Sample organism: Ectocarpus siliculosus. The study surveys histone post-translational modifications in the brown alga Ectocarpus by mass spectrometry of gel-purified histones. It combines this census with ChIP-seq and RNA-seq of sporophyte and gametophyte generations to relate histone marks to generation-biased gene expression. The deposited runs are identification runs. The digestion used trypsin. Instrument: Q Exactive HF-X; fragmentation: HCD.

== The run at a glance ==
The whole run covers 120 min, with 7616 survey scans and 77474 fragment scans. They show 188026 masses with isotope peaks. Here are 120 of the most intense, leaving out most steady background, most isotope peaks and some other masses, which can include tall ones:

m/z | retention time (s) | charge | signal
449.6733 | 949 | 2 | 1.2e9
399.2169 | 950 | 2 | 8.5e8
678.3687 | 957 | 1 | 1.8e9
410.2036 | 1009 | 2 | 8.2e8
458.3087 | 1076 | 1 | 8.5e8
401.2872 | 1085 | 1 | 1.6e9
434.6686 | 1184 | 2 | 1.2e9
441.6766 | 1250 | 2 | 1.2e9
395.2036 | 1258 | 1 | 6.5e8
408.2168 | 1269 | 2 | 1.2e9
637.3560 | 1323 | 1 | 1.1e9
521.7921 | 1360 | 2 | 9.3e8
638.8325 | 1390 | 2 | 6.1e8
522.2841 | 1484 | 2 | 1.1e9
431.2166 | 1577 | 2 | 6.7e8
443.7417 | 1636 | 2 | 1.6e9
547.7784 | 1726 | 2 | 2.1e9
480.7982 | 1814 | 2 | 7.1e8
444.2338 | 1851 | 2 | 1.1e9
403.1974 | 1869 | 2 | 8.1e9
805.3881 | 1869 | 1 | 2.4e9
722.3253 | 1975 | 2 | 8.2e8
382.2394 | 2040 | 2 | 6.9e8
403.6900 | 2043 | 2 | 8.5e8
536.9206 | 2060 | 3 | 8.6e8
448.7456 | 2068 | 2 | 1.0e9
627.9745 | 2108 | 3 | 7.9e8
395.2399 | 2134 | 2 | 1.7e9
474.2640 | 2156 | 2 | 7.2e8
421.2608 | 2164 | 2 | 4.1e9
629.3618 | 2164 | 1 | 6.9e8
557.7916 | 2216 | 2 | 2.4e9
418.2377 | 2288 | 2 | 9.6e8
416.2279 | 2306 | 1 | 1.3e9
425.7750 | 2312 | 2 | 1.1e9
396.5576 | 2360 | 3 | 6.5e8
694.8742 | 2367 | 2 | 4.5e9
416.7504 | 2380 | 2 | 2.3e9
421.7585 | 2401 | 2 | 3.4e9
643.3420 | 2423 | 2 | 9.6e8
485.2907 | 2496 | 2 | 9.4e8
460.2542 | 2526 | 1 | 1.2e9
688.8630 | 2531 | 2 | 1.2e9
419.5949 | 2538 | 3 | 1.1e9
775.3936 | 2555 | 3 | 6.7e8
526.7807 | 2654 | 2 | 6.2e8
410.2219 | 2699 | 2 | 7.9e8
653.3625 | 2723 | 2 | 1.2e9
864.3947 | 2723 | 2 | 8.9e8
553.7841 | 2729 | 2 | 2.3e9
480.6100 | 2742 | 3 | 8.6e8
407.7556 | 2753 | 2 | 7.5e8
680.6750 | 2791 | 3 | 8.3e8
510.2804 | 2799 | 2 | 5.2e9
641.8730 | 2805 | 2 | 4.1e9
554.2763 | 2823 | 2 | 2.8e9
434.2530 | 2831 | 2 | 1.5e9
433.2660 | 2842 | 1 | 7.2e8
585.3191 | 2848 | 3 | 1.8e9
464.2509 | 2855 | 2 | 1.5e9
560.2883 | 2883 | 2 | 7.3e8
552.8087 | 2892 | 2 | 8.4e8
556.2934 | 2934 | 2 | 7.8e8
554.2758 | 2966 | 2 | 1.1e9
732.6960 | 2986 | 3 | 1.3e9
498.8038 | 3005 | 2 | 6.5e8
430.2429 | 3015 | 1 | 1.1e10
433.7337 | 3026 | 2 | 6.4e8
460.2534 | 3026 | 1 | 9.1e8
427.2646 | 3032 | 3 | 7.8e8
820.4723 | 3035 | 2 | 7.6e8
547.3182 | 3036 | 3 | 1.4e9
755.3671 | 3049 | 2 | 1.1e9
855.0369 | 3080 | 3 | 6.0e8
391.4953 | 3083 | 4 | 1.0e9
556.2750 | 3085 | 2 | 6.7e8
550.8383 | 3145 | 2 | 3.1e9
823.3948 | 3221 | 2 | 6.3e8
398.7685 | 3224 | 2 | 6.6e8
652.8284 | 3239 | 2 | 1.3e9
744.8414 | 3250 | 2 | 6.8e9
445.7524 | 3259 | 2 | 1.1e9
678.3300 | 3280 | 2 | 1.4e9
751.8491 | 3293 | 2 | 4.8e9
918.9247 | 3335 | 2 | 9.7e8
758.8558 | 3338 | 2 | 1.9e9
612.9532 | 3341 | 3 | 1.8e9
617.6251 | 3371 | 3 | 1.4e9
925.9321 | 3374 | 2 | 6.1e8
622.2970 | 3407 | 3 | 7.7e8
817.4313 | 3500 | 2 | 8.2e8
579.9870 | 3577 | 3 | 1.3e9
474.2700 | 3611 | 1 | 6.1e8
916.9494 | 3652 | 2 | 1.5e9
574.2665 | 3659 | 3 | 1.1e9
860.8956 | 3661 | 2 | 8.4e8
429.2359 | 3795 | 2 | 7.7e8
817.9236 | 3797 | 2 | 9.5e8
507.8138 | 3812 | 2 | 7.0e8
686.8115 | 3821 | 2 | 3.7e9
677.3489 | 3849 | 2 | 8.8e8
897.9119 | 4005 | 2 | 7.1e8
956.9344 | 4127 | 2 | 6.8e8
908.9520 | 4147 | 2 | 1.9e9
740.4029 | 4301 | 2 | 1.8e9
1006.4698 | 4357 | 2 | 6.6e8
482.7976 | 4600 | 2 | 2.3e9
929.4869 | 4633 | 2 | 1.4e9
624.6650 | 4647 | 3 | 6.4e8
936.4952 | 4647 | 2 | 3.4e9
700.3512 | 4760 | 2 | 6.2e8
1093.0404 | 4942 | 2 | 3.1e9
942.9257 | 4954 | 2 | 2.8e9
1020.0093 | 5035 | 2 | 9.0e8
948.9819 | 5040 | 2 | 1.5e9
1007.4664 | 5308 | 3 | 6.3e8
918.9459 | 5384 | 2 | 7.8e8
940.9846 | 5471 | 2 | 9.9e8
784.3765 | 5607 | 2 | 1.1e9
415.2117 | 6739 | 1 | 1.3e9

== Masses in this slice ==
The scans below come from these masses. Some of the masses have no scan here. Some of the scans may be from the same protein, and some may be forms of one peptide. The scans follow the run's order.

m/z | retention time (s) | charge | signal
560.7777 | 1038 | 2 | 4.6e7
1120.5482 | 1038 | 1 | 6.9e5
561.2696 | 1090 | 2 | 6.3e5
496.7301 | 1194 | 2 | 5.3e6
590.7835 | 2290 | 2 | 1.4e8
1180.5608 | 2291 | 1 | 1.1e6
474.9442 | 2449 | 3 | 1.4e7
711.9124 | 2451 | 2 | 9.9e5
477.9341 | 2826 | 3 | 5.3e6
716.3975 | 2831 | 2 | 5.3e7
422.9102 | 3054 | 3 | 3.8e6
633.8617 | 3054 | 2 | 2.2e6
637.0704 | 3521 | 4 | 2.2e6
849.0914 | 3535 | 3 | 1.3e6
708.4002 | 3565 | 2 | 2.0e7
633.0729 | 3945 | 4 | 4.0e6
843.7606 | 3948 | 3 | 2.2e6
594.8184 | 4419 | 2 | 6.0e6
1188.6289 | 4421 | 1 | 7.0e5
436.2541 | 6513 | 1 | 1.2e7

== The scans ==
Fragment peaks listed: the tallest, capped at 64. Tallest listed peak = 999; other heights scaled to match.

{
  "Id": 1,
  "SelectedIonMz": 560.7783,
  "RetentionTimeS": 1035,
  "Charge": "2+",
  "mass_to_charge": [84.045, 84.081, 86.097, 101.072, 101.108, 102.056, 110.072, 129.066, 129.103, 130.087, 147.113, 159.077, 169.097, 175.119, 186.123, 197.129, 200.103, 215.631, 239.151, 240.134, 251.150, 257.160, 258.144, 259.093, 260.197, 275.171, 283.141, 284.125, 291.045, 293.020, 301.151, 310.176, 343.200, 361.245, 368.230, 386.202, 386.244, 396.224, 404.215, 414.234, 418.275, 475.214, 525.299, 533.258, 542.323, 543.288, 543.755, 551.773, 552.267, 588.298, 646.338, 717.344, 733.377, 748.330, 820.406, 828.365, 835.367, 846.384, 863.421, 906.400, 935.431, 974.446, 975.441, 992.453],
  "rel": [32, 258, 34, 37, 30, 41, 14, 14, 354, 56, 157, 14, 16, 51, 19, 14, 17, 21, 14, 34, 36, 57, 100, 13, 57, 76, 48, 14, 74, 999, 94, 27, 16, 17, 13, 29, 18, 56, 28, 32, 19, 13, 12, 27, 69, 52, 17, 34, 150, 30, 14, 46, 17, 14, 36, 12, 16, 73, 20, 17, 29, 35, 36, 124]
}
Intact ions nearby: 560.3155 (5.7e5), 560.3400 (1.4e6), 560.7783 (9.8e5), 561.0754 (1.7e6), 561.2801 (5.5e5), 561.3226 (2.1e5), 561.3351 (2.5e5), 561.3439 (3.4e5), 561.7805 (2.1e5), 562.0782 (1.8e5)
Fragment ions: 84.045 [immonium E-H2O]; 84.081 [immonium K-NH3]; 86.097 [immonium L/I]; 101.072 [immonium Q]; 101.108 [a1+]; 102.056 [immonium E]; 129.103 [y1-H2O+]; 130.087 [y1-NH3+]; 147.113 [y1+]; 169.097 [b2-NH3+]; 186.123 [b2+]; 257.160 [y2-H2O+]; 258.144 [y2-NH3+]; 275.171 [y2+]; 283.141 [b3-H2O+]; 284.125 [b3-NH3+]; 301.151 [b3+]; 386.202 [y3-H2O+]; 404.215 [y3+]; 475.214 [b5+]; 533.258 [y4+]; 551.773 [p-H2O++]; 552.267 [p-NH3++]; 588.298 [b6+]; 646.338 [y5+]; 717.344 [b7+]; 733.377 [y6+]; 820.406 [y7+]; 828.365 [b8-H2O+]; 846.384 [b8+]; 935.431 [y8+]; 974.446 [b9+]; 975.441 [b9+ 13C]; 992.453 [y9+]
Proposed sequence: KGDSSLEEQK
Conf.: secure, 99%
Source protein: 60S ribosomal protein L13 (Esi_0084_0036, D7G7K6)

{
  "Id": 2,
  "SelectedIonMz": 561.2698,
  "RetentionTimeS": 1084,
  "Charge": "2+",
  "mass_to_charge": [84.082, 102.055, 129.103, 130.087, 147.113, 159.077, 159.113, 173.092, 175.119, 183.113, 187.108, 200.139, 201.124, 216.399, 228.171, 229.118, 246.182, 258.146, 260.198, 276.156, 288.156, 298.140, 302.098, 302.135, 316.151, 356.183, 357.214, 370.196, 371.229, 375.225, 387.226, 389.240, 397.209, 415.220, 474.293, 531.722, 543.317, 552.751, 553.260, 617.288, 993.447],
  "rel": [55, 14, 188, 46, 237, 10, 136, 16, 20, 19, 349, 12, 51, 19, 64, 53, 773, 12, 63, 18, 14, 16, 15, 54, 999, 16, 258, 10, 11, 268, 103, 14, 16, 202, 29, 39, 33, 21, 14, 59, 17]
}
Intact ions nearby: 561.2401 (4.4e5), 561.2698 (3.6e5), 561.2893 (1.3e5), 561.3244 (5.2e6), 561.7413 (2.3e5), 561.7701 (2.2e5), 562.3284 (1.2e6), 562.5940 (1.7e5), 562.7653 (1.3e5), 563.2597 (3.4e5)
Relative to scan 1, the neutral mass is about 0.98 Da heavier. The peaks in common include that scan's y1+. Moved by the same mass: scan 1's y2+ to 276.156, y9+ to 993.447.
Fragment ions: 84.082 [immonium K-NH3]; 102.055 [immonium E]; 129.103 [y1-H2O+]; 130.087 [y1-NH3+]; 147.113 [y1+]; 258.146 [y2-H2O+]; 276.156 [y2+]; 552.751 [p-NH3++]; 993.447 [y9+]
Proposed sequence: KGDSSLEEQ(+0.98)K
Conf.: favoured, 65%
Competing matches: something unlisted - outside chance, 35%
Source protein: 60S ribosomal protein L13 (Esi_0084_0036, D7G7K6), if the peptide is right

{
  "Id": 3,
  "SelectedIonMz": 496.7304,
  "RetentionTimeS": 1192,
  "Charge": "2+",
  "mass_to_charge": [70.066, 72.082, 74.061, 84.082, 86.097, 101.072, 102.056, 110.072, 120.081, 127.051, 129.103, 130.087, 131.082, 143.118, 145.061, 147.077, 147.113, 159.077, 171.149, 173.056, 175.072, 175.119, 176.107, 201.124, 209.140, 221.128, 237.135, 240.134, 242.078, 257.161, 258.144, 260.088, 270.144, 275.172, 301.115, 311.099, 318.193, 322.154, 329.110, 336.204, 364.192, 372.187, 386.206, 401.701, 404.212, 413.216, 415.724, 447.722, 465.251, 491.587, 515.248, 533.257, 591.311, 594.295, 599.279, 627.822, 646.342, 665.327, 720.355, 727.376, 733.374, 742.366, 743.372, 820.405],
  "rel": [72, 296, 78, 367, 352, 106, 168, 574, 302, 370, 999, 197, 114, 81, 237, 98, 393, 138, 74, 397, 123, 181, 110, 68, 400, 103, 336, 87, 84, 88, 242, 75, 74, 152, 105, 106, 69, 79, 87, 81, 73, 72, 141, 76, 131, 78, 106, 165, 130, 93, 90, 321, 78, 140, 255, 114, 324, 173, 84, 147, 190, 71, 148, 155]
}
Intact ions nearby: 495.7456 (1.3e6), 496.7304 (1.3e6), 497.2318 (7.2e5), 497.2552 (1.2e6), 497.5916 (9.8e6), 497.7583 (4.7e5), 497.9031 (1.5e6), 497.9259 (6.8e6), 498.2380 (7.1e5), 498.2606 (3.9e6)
Against scan 1, the neutral mass is about 128.10 Da lighter. Recurring here: scan 1's y1+, y2+, y3+, y4+, y5+, y6+ and y7+. Moved by the same mass: that scan's b3+ to 173.056 (b2+ here).
Fragment ions: 84.082 [immonium K-NH3]; 86.097 [immonium L/I]; 101.072 [immonium Q]; 102.056 [immonium E]; 129.103 [y1-H2O+]; 130.087 [y1-NH3+]; 145.061 [a2+]; 147.113 [y1+]; 173.056 [b2+]; 242.078 [b3-H2O+]; 257.161 [y2-H2O+]; 258.144 [y2-NH3+]; 260.088 [b3+]; 275.172 [y2+]; 329.110 [b4-H2O+]; 386.206 [y3-H2O+]; 401.701 [y7-H2O++]; 404.212 [y3+]; 515.248 [y4-H2O+]; 533.257 [y4+]; 646.342 [y5+]; 733.374 [y6+]; 820.405 [y7+]
Proposed sequence: GDSSLEEQK
Conf.: secure, 99%
Source protein: 60S ribosomal protein L13 (Esi_0084_0036, D7G7K6)
Probable co-eluting peptide: HVVEEAVKGEHEK/3 at m/z 497.59, with 237.135 [b2+]; 336.204 [b3+]; 413.216 [y3+]; 599.279 [y5+]; 665.327 [b6+]; 727.376 [y6+]

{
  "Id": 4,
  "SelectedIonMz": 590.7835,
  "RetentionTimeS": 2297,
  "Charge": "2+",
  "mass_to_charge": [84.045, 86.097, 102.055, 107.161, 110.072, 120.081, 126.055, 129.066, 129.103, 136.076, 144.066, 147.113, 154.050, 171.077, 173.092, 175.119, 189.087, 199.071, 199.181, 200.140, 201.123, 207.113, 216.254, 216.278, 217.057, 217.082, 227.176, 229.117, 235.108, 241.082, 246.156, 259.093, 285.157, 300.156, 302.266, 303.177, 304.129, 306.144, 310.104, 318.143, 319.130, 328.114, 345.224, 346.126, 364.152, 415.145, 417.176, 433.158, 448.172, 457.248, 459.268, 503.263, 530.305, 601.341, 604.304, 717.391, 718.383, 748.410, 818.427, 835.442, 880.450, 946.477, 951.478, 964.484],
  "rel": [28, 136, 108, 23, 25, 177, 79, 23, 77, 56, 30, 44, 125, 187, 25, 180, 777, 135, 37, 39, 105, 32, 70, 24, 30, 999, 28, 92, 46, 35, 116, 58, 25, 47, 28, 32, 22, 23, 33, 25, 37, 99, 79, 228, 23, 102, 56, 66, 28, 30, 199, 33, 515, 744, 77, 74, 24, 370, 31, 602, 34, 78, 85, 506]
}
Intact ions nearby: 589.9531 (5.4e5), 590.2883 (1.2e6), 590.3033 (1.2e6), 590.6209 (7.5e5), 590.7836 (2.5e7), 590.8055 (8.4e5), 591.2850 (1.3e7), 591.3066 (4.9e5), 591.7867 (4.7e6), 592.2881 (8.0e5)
Fragment ions: 84.045 [immonium E-H2O]; 102.055 [immonium E]; 120.081 [immonium F]; 175.119 [y1+]; 189.087 [a2+]; 199.071 [b2-H2O+]; 207.113 [internal SF-CO]; 217.082 [b2+]; 235.108 [internal SF]; 241.082 [internal EE-H2O]; 246.156 [y2+]; 259.093 [internal EE]; 285.157 [internal ANV]; 306.144 [internal SFA]; 328.114 [b3-H2O+]; 345.224 [y3+]; 346.126 [b3+]; 364.152 [internal ESF]; 415.145 [b4-H2O+]; 433.158 [b4+]; 459.268 [y4+]; 530.305 [y5+]; 601.341 [y6+]; 748.410 [y7+]; 835.442 [y8+]; 946.477 [y9-H2O+]; 964.484 [y9+]
Proposed sequence: SEESFAANVAR
Conf.: secure, 99%
Source protein: 60S ribosomal protein L13 (Esi_0084_0036, D7G7K6)

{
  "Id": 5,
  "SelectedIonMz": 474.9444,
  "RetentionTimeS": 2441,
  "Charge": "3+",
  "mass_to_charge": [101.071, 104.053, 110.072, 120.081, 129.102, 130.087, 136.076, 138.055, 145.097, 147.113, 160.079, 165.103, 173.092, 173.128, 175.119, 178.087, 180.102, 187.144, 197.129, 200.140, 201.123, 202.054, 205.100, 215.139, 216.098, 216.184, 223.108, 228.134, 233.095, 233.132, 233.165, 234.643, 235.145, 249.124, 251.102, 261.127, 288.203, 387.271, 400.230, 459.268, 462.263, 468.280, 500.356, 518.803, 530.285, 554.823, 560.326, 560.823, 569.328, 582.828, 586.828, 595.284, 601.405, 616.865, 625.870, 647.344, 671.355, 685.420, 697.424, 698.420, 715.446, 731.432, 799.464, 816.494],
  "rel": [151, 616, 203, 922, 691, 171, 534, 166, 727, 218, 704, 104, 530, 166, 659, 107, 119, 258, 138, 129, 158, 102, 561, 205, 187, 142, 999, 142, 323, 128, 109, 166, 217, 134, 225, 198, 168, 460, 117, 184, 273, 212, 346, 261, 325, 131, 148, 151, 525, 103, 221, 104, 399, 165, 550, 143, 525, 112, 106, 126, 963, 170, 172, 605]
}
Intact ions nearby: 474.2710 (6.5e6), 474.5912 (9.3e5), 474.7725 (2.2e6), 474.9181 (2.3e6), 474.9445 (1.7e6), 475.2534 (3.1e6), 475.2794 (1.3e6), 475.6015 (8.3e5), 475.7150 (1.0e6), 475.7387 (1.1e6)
Fragment ions: 110.072 [immonium H]; 145.097 [a2+]; 173.092 [b2+]; 175.119 [y1+]; 234.643 [y3++]; 462.263 [y8++]; 468.280 [y3+]; 518.803 [y9++]; 560.326 [y10-H2O++]; 560.823 [y10-H2O++ 13C]; 569.328 [y10++]; 616.865 [y11-H2O++]; 625.870 [y11++]
Proposed sequence: TALTIGIAVDHRR
Conf.: secure, 99%
Source protein: 60S ribosomal protein L13 (Esi_0084_0036, D7G7K6)

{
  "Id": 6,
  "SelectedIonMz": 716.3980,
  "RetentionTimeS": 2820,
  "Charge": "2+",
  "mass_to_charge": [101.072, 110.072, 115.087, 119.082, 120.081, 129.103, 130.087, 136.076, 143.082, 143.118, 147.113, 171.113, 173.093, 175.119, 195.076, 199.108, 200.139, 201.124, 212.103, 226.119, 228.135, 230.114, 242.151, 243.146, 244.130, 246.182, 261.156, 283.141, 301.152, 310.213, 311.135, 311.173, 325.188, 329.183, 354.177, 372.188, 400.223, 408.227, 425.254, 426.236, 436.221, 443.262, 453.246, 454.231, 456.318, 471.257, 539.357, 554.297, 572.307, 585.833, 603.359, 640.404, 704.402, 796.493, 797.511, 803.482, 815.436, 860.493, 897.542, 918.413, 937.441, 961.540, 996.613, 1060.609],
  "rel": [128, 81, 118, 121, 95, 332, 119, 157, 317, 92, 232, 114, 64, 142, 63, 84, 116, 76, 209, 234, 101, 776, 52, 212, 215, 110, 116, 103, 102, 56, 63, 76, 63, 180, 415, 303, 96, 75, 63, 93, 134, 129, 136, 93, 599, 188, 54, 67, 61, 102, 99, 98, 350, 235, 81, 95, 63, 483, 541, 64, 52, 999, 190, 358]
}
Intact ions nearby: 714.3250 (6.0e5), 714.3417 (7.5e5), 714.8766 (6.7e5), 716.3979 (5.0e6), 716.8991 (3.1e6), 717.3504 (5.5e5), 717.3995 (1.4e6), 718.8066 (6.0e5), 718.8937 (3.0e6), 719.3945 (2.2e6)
Fragment ions: 101.072 [immonium Q]; 115.087 [a2+]; 129.103 [y1-H2O+]; 130.087 [y1-NH3+]; 143.082 [b2+]; 147.113 [y1+]; 173.093 [internal AT]; 200.139 [internal QV-CO]; 201.124 [internal VT]; 212.103 [internal TQ-H2O]; 226.119 [b3-H2O+]; 228.135 [internal QV]; 230.114 [internal TQ]; 244.130 [b3+]; 246.182 [y2+]; 283.141 [internal ATQ-H2O]; 301.152 [internal ATQ]; 310.213 [internal PLV]; 311.173 [internal TQV-H2O]; 329.183 [internal TQV]; 354.177 [b4-H2O+]; 372.188 [b4+]; 400.223 [internal ATQV]; 443.262 [a5+]; 453.246 [b5-H2O+]; 454.231 [b5-NH3+]; 456.318 [y4+]; 471.257 [b5+]; 539.357 [y5-CH4SO+]; 554.297 [b6-H2O+]; 572.307 [b6+]; 585.833 [y11-H2O++]; 603.359 [y5+]; 640.404 [y6-CH4SO+]; 704.402 [y6+]; 796.493 [y8-CH4SO+]; 860.493 [y8+]; 897.542 [y9-CH4SO+]; 961.540 [y9+]; 996.613 [y10-CH4SO+]; 1060.609 [y10+]
Proposed sequence: AATQVTGVTM(+15.99)PLVK
Conf.: secure, 99%
Source protein: 60S ribosomal protein L13 (Esi_0084_0036, D7G7K6)

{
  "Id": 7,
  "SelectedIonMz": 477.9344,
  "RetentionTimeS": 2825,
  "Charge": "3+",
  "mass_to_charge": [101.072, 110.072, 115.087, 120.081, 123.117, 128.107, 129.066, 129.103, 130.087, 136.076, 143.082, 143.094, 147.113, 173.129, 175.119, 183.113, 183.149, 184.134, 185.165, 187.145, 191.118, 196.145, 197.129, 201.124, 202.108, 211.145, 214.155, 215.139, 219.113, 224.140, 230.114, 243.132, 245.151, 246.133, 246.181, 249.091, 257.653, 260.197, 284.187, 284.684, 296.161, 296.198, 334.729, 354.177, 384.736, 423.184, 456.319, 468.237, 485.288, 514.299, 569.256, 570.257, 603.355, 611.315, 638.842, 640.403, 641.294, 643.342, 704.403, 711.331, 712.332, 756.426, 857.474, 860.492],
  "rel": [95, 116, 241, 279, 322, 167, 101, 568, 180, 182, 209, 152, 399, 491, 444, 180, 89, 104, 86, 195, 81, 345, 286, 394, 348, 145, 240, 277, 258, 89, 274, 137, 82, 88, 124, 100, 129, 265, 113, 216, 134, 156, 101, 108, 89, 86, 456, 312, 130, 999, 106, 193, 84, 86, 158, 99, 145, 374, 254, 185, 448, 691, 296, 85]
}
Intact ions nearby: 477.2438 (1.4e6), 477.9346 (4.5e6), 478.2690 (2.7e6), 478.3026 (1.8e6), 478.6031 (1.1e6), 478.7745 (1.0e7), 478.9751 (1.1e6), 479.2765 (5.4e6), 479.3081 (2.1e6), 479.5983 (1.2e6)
The same neutral mass as scan 6, in a different charge state and at about the same time. Shared peaks include that scan's b2+, y1+, y2+, y4+, y5+, y6+ and y8+.
Fragment ions: 101.072 [immonium Q]; 115.087 [a2+]; 129.103 [y1-H2O+]; 130.087 [y1-NH3+]; 143.082 [b2+]; 147.113 [y1+]; 246.181 [y2+]; 354.177 [b4-H2O+]; 456.319 [y4+]; 603.355 [y5+]; 611.315 [b7-H2O+]; 640.403 [y6-CH4SO+]; 704.403 [y6+]; 860.492 [y8+]
Proposed sequence: AATQVTGVTM(+15.99)PLVK
Conf.: secure, 99%
Source protein: 60S ribosomal protein L13 (Esi_0084_0036, D7G7K6)
Probable co-eluting peptide: VTLEPLER/2 at m/z 478.77, with 175.119 [y1+]; 201.124 [b2+]; 514.299 [y4+]; 643.342 [y5+]; 756.426 [y6+]; 857.474 [y7+]

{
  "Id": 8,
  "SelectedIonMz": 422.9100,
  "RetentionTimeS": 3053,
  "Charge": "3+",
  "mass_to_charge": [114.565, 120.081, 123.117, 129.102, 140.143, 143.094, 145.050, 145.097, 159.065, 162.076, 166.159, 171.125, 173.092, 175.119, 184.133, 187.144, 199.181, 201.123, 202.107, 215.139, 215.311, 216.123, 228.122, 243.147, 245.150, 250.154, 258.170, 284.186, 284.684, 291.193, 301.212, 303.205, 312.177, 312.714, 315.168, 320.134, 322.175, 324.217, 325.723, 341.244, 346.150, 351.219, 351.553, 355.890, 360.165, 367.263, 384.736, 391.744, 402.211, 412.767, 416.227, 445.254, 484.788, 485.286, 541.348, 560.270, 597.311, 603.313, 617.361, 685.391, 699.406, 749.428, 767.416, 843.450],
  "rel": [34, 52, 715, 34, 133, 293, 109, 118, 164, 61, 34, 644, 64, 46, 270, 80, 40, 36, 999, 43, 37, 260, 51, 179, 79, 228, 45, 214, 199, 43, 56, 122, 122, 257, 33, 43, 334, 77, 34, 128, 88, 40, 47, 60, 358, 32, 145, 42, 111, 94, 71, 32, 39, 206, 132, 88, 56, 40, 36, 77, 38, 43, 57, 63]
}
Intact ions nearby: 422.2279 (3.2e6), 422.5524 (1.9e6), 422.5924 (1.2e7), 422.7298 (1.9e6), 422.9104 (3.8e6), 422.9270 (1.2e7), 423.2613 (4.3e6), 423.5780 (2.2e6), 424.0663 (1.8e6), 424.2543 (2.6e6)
Against scan 5, the neutral mass is about 156.10 Da lighter. Shared peaks include scan 5's b2+ and y1+. Moved by the same mass: scan 5's y3+ to 312.177 (y2+ here).
Fragment ions: 145.097 [a2+]; 173.092 [b2+]; 175.119 [y1+]; 312.177 [y2+]; 597.311 [y5+]; 767.416 [y7+]
Proposed sequence: TALTIGIAVDHR
Conf.: probable, 90%
Source protein: 60S ribosomal protein L13 (Esi_0084_0036, D7G7K6)

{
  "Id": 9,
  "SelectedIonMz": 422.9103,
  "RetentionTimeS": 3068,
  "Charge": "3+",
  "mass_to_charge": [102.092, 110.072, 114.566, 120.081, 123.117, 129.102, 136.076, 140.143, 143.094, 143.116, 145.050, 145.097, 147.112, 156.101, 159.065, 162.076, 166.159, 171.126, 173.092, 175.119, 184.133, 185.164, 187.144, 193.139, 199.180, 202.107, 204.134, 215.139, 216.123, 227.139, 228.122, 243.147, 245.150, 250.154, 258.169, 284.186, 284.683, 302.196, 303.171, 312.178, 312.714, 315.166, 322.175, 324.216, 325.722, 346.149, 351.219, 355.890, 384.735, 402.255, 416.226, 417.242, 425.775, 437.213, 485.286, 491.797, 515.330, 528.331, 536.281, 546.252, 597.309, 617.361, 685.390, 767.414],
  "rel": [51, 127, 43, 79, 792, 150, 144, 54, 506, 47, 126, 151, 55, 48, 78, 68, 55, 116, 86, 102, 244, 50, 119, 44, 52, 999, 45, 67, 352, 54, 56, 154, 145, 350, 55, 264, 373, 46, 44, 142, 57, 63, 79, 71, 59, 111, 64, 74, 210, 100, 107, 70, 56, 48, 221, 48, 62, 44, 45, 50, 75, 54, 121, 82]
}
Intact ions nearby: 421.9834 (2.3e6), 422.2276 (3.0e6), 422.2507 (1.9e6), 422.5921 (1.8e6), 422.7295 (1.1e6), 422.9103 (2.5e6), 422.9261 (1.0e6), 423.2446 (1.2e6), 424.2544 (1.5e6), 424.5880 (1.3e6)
The same precursor as scan 8 and at about the same time. Recurring here: that scan's b2+, y1+, y2+, y5+ and y7+.
Fragment ions: 110.072 [immonium H]; 145.097 [a2+]; 173.092 [b2+]; 175.119 [y1+]; 312.178 [y2+]; 597.309 [y5+]; 767.414 [y7+]
Proposed sequence: TALTIGIAVDHR
Conf.: probable, 90%
Source protein: 60S ribosomal protein L13 (Esi_0084_0036, D7G7K6)

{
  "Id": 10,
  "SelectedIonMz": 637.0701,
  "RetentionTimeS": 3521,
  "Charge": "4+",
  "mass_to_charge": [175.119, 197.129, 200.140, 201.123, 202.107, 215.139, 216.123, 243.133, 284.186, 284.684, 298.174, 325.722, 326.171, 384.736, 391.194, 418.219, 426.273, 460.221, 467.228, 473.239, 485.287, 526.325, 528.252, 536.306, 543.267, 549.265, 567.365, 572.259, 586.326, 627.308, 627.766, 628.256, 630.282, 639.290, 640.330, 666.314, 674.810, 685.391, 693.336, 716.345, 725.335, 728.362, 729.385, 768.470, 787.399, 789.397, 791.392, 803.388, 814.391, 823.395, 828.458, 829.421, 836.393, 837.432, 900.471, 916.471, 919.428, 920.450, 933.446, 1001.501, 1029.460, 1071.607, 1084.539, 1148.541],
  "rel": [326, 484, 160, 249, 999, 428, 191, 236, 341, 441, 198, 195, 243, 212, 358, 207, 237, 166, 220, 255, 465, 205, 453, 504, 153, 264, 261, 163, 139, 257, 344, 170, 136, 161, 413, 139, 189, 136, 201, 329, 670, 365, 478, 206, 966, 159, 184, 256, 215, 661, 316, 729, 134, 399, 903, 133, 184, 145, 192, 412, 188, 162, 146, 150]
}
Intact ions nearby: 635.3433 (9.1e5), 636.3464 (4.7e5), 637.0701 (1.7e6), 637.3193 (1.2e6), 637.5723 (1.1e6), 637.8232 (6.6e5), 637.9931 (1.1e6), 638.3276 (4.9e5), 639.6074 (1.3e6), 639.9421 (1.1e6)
Fragment ions: 175.119 [y1+]; 298.174 [internal PVT]; 326.171 [internal PVE]; 391.194 [y3+]; 467.228 [internal LHSE]; 473.239 [internal PVEF]; 528.252 [y4+]; 549.265 [y15+++]; 586.326 [internal PVEFL]; 630.282 [y11-H2O++]; 639.290 [y11++]; 640.330 [b6+]; 674.810 [y12++]; 693.336 [y13-CH4SO++]; 725.335 [y13++]; 728.362 [y6+]; 787.399 [b7+]; 829.421 [y7+]; 900.471 [b8+]; 1001.501 [y9+]; 1084.539 [y10-CH4SO+]; 1148.541 [y10+]
Proposed sequence: ADKPVEFLPVTAEM(+15.99)TATSLHSER
Conf.: secure, 99%
Source protein: 60S ribosomal protein L13 (Esi_0084_0036, D7G7K6)

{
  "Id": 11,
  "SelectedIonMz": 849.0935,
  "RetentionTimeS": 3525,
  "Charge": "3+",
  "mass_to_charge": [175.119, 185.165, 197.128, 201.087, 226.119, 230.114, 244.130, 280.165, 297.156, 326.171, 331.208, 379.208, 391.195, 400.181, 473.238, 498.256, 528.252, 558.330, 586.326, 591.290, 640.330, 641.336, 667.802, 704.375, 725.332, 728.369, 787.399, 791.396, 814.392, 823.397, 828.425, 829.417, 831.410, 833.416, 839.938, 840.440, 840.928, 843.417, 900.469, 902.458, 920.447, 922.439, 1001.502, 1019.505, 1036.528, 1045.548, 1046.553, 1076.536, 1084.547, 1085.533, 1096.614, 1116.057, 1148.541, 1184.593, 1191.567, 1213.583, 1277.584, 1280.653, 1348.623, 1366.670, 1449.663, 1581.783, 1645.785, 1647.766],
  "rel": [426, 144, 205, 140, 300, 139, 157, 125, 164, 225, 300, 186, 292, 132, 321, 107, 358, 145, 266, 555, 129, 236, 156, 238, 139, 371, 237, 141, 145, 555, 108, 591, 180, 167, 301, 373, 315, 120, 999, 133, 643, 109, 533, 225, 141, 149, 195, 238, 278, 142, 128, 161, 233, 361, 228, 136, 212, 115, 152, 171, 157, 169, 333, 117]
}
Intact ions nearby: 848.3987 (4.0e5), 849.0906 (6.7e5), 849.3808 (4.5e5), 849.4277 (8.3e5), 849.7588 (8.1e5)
Same neutral mass as scan 10, in a different charge state and at about the same time. Recurring here: scan 10's y1+, y3+, y4+, y6+, y7+, y9+, y10+ and y13++.
Fragment ions: 175.119 [y1+]; 197.128 [internal PV]; 201.087 [internal AE]; 244.130 [internal DK]; 297.156 [b3-H2O+]; 326.171 [internal PVE]; 391.195 [y3+]; 473.238 [internal PVEF]; 498.256 [internal PVTAE]; 528.252 [y4+]; 586.326 [internal PVEFL]; 640.330 [b6+]; 641.336 [y5+]; 725.332 [y13++]; 728.369 [y6+]; 787.399 [b7+]; 829.417 [y7+]; 843.417 [p-NH3+++]; 1001.502 [y9+]; 1096.614 [b10+]; 1116.057 [y20++]; 1148.541 [y10+]; 1213.583 [y11-CH4SO+]; 1277.584 [y11+]; 1348.623 [y12+]; 1449.663 [y13+]; 1581.783 [y15-CH4SO+]
Proposed sequence: ADKPVEFLPVTAEM(+15.99)TATSLHSER
Conf.: secure, 99%
Source protein: 60S ribosomal protein L13 (Esi_0084_0036, D7G7K6)

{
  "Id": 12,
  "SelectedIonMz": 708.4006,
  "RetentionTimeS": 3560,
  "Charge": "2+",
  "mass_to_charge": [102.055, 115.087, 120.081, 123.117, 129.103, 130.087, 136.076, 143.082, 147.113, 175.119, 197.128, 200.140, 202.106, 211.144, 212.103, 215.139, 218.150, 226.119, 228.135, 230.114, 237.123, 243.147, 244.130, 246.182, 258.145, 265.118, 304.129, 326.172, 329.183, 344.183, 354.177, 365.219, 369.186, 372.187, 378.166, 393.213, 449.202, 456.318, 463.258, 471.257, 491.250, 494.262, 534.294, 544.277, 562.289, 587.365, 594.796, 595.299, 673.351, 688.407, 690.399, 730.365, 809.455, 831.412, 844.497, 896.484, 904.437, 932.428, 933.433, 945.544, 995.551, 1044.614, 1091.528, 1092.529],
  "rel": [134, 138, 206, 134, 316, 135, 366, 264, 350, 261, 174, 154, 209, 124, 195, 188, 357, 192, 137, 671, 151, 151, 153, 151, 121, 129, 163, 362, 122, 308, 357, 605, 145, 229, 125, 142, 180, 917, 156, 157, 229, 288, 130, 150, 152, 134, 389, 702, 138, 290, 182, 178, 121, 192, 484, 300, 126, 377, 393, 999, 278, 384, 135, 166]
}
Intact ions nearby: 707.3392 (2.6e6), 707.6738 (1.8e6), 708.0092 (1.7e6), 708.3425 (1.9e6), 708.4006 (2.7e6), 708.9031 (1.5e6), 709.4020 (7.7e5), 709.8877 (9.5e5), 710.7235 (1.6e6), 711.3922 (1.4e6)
Compared with scan 7, the neutral mass is about 15.99 Da lighter. Shared peaks include scan 7's b2+, y1+, y2+ and y4+. Moved by the same mass: that scan's y5+ to 587.365, y6+ to 688.407, y8+ to 844.497.
Fragment ions: 115.087 [a2+]; 129.103 [y1-H2O+]; 130.087 [y1-NH3+]; 143.082 [b2+]; 147.113 [y1+]; 226.119 [b3-H2O+]; 244.130 [b3+]; 246.182 [y2+]; 258.145 [internal VTG]; 329.183 [internal TQV]; 354.177 [b4-H2O+]; 372.187 [b4+]; 456.318 [y4+]; 471.257 [b5+]; 587.365 [y5+]; 688.407 [y6+]; 844.497 [y8+]; 945.544 [y9+]; 1044.614 [y10+]
Proposed sequence: AATQVTGVTMPLVK
Conf.: secure, 99%
Source protein: 60S ribosomal protein L13 (Esi_0084_0036, D7G7K6)

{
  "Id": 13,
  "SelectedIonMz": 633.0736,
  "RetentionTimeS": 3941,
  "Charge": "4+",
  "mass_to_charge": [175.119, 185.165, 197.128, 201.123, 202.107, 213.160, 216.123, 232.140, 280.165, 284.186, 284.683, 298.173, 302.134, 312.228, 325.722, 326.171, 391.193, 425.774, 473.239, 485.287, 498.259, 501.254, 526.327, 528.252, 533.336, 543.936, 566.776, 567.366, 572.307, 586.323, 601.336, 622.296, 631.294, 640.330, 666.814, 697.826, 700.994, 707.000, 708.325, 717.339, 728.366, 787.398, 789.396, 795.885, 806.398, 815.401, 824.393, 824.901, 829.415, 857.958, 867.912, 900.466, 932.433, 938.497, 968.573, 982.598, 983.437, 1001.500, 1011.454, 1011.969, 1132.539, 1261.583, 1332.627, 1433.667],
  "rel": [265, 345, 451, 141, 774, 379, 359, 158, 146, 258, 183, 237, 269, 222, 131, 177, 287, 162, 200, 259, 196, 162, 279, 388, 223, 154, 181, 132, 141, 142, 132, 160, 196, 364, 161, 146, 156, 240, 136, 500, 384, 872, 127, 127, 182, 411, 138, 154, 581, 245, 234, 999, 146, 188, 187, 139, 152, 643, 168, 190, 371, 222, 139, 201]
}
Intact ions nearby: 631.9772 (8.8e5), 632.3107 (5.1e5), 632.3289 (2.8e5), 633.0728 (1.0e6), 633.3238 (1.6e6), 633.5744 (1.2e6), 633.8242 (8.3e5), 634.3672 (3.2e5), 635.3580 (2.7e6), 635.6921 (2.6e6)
Compared with scan 10, the neutral mass is about 15.99 Da lighter. The peaks in common include scan 10's b6+, b7+, y1+, y3+, y4+, y6+, y7+ and y9+. Moved by the same mass, divided by the ion's charge: that scan's y10+ to 1132.539, y11++ to 631.294, y12++ to 666.814, y13++ to 717.339, y15+++ to 543.936.
Fragment ions: 175.119 [y1+]; 197.128 [internal PV]; 201.123 [internal VT]; 280.165 [internal PVT-H2O]; 298.173 [internal PVT]; 302.134 [internal TAE]; 326.171 [internal PVE]; 391.193 [y3+]; 473.239 [internal PVEF]; 498.259 [internal PVTAE]; 501.254 [y9++]; 528.252 [y4+]; 543.936 [y15+++]; 566.776 [y10++]; 586.323 [internal PVEFL]; 622.296 [y11-H2O++]; 631.294 [y11++]; 640.330 [b6+]; 666.814 [y12++]; 717.339 [y13++]; 728.366 [y6+]; 787.398 [b7+]; 829.415 [y7+]; 1001.500 [y9+]; 1132.539 [y10+]; 1261.583 [y11+]; 1332.627 [y12+]; 1433.667 [y13+]
Proposed sequence: ADKPVEFLPVTAEMTATSLHSER
Conf.: secure, 99%
Source protein: 60S ribosomal protein L13 (Esi_0084_0036, D7G7K6)

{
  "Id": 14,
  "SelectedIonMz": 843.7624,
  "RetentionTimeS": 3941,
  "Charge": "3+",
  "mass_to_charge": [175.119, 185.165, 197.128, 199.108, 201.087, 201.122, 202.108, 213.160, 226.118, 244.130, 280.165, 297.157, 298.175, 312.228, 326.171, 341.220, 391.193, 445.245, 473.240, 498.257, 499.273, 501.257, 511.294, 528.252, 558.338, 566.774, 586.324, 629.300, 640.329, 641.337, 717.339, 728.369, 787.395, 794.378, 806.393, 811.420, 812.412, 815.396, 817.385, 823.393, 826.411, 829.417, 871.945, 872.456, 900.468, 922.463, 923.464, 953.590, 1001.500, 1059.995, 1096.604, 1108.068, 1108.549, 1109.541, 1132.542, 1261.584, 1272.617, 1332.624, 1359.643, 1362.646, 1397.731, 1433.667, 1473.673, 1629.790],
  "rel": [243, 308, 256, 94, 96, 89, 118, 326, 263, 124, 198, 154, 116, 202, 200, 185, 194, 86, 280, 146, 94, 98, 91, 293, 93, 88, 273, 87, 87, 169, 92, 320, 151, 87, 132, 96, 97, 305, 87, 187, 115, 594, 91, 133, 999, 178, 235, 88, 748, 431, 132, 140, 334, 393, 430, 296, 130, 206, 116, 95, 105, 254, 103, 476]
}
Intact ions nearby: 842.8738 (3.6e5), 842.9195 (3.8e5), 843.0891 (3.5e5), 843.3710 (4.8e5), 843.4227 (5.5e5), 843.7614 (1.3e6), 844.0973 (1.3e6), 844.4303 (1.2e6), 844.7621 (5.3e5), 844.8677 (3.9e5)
The same neutral mass as scan 13, at another charge and at about the same time. Recurring here: that scan's y9+, y9++, y10+, y10++, y11+, y12+, y13+ and y13++.
Fragment ions: 175.119 [y1+]; 197.128 [internal PV]; 201.087 [internal AE]; 201.122 [internal VT]; 244.130 [internal DK]; 280.165 [internal PVT-H2O]; 297.157 [b3-H2O+]; 298.175 [internal PVT]; 326.171 [internal PVE]; 391.193 [y3+]; 473.240 [internal PVEF]; 498.257 [internal PVTAE]; 499.273 [b9++]; 501.257 [y9++]; 528.252 [y4+]; 566.774 [y10++]; 586.324 [internal PVEFL]; 629.300 [internal PVTAEM]; 640.329 [b6+]; 641.337 [y5+]; 717.339 [y13++]; 728.369 [y6+]; 787.395 [b7+]; 815.396 [y15++]; 829.417 [y7+]; 871.945 [y16++]; 1001.500 [y9+]; 1096.604 [b10+]; 1132.542 [y10+]; 1261.584 [y11+]; 1332.624 [y12+]; 1397.731 [b13+]; 1433.667 [y13+]
Proposed sequence: ADKPVEFLPVTAEMTATSLHSER
Conf.: secure, 99%
Source protein: 60S ribosomal protein L13 (Esi_0084_0036, D7G7K6)

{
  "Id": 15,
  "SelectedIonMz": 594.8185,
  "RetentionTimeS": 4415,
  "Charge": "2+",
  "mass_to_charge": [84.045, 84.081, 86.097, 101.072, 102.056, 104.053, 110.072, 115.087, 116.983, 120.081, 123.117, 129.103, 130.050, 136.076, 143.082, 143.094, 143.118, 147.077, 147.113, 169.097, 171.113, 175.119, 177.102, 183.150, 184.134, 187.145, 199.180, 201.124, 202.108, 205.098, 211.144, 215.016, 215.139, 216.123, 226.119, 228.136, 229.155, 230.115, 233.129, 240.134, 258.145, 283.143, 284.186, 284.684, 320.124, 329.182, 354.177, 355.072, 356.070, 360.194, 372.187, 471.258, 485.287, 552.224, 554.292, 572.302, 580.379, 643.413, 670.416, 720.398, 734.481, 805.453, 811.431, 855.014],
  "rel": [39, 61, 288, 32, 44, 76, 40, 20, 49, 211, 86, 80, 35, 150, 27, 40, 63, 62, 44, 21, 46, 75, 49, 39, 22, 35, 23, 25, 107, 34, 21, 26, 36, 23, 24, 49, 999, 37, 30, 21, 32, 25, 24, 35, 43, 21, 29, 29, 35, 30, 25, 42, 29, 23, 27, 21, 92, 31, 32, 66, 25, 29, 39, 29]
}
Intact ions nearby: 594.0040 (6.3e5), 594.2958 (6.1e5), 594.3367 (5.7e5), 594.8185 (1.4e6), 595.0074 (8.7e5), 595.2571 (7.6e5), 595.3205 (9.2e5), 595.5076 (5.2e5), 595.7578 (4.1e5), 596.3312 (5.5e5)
Relative to scan 12, the neutral mass is about 227.16 Da lighter. Recurring here: that scan's b2+, b4+ and b5+. Shifted by that mass: that scan's y4+ to 229.155 (y2+ here), y5+ to 360.194 (y3+ here).
Fragment ions: 84.045 [immonium Q-NH3]; 86.097 [immonium L/I]; 101.072 [immonium Q]; 104.053 [immonium M]; 115.087 [a2+]; 143.082 [b2+]; 201.124 [internal VT]; 211.144 [y2-H2O+]; 226.119 [b3-H2O+]; 228.136 [internal QV]; 229.155 [y2+]; 230.115 [internal TQ]; 240.134 [internal VTG-H2O]; 258.145 [internal VTG]; 329.182 [internal TQV]; 354.177 [b4-H2O+]; 360.194 [y3+]; 372.187 [b4+]; 471.258 [b5+]; 554.292 [b6-H2O+]; 572.302 [b6+]; 811.431 [b9-H2O+]
Proposed sequence: AATQVTGVTMPL
Conf.: secure, 99%
Source protein: 60S ribosomal protein L13 (Esi_0084_0036, D7G7K6)

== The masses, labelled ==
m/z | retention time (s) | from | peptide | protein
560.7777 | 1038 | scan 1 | KGDSSLEEQK | 60S ribosomal protein L13 (D7G7K6)
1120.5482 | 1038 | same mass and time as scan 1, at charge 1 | KGDSSLEEQK | 60S ribosomal protein L13 (D7G7K6)
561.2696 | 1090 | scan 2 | KGDSSLEEQ(+0.98)K (uncertain) | 60S ribosomal protein L13 (D7G7K6), if the peptide is right
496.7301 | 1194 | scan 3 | GDSSLEEQK | 60S ribosomal protein L13 (D7G7K6)
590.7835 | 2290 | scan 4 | SEESFAANVAR | 60S ribosomal protein L13 (D7G7K6)
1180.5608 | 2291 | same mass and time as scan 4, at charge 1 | SEESFAANVAR | 60S ribosomal protein L13 (D7G7K6)
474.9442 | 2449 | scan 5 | TALTIGIAVDHRR | 60S ribosomal protein L13 (D7G7K6)
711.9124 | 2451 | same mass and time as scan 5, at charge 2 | TALTIGIAVDHRR | 60S ribosomal protein L13 (D7G7K6)
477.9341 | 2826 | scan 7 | AATQVTGVTM(+15.99)PLVK | 60S ribosomal protein L13 (D7G7K6)
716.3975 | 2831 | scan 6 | AATQVTGVTM(+15.99)PLVK | 60S ribosomal protein L13 (D7G7K6)
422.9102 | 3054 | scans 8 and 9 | TALTIGIAVDHR | 60S ribosomal protein L13 (D7G7K6)
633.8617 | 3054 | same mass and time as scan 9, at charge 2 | TALTIGIAVDHR | 60S ribosomal protein L13 (D7G7K6)
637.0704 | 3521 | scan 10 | ADKPVEFLPVTAEM(+15.99)TATSLHSER | 60S ribosomal protein L13 (D7G7K6)
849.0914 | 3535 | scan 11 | ADKPVEFLPVTAEM(+15.99)TATSLHSER | 60S ribosomal protein L13 (D7G7K6)
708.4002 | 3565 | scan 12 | AATQVTGVTMPLVK | 60S ribosomal protein L13 (D7G7K6)
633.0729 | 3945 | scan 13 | ADKPVEFLPVTAEMTATSLHSER | 60S ribosomal protein L13 (D7G7K6)
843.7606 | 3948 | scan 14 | ADKPVEFLPVTAEMTATSLHSER | 60S ribosomal protein L13 (D7G7K6)
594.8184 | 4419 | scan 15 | AATQVTGVTMPL | 60S ribosomal protein L13 (D7G7K6)
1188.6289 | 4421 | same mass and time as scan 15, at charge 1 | AATQVTGVTMPL | 60S ribosomal protein L13 (D7G7K6)
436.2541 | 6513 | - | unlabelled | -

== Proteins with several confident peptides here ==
- Scans 1, 3, 4, 5, 6, 7, 8, 9, 10, 11, 12, 13, 14 and 15: 8 peptides of 60S ribosomal protein L13 (Esi_0084_0036, D7G7K6). These scans cover residues 88-100, 104-114 and 135-181 of its 204 residues. Scan 2 may belong here too.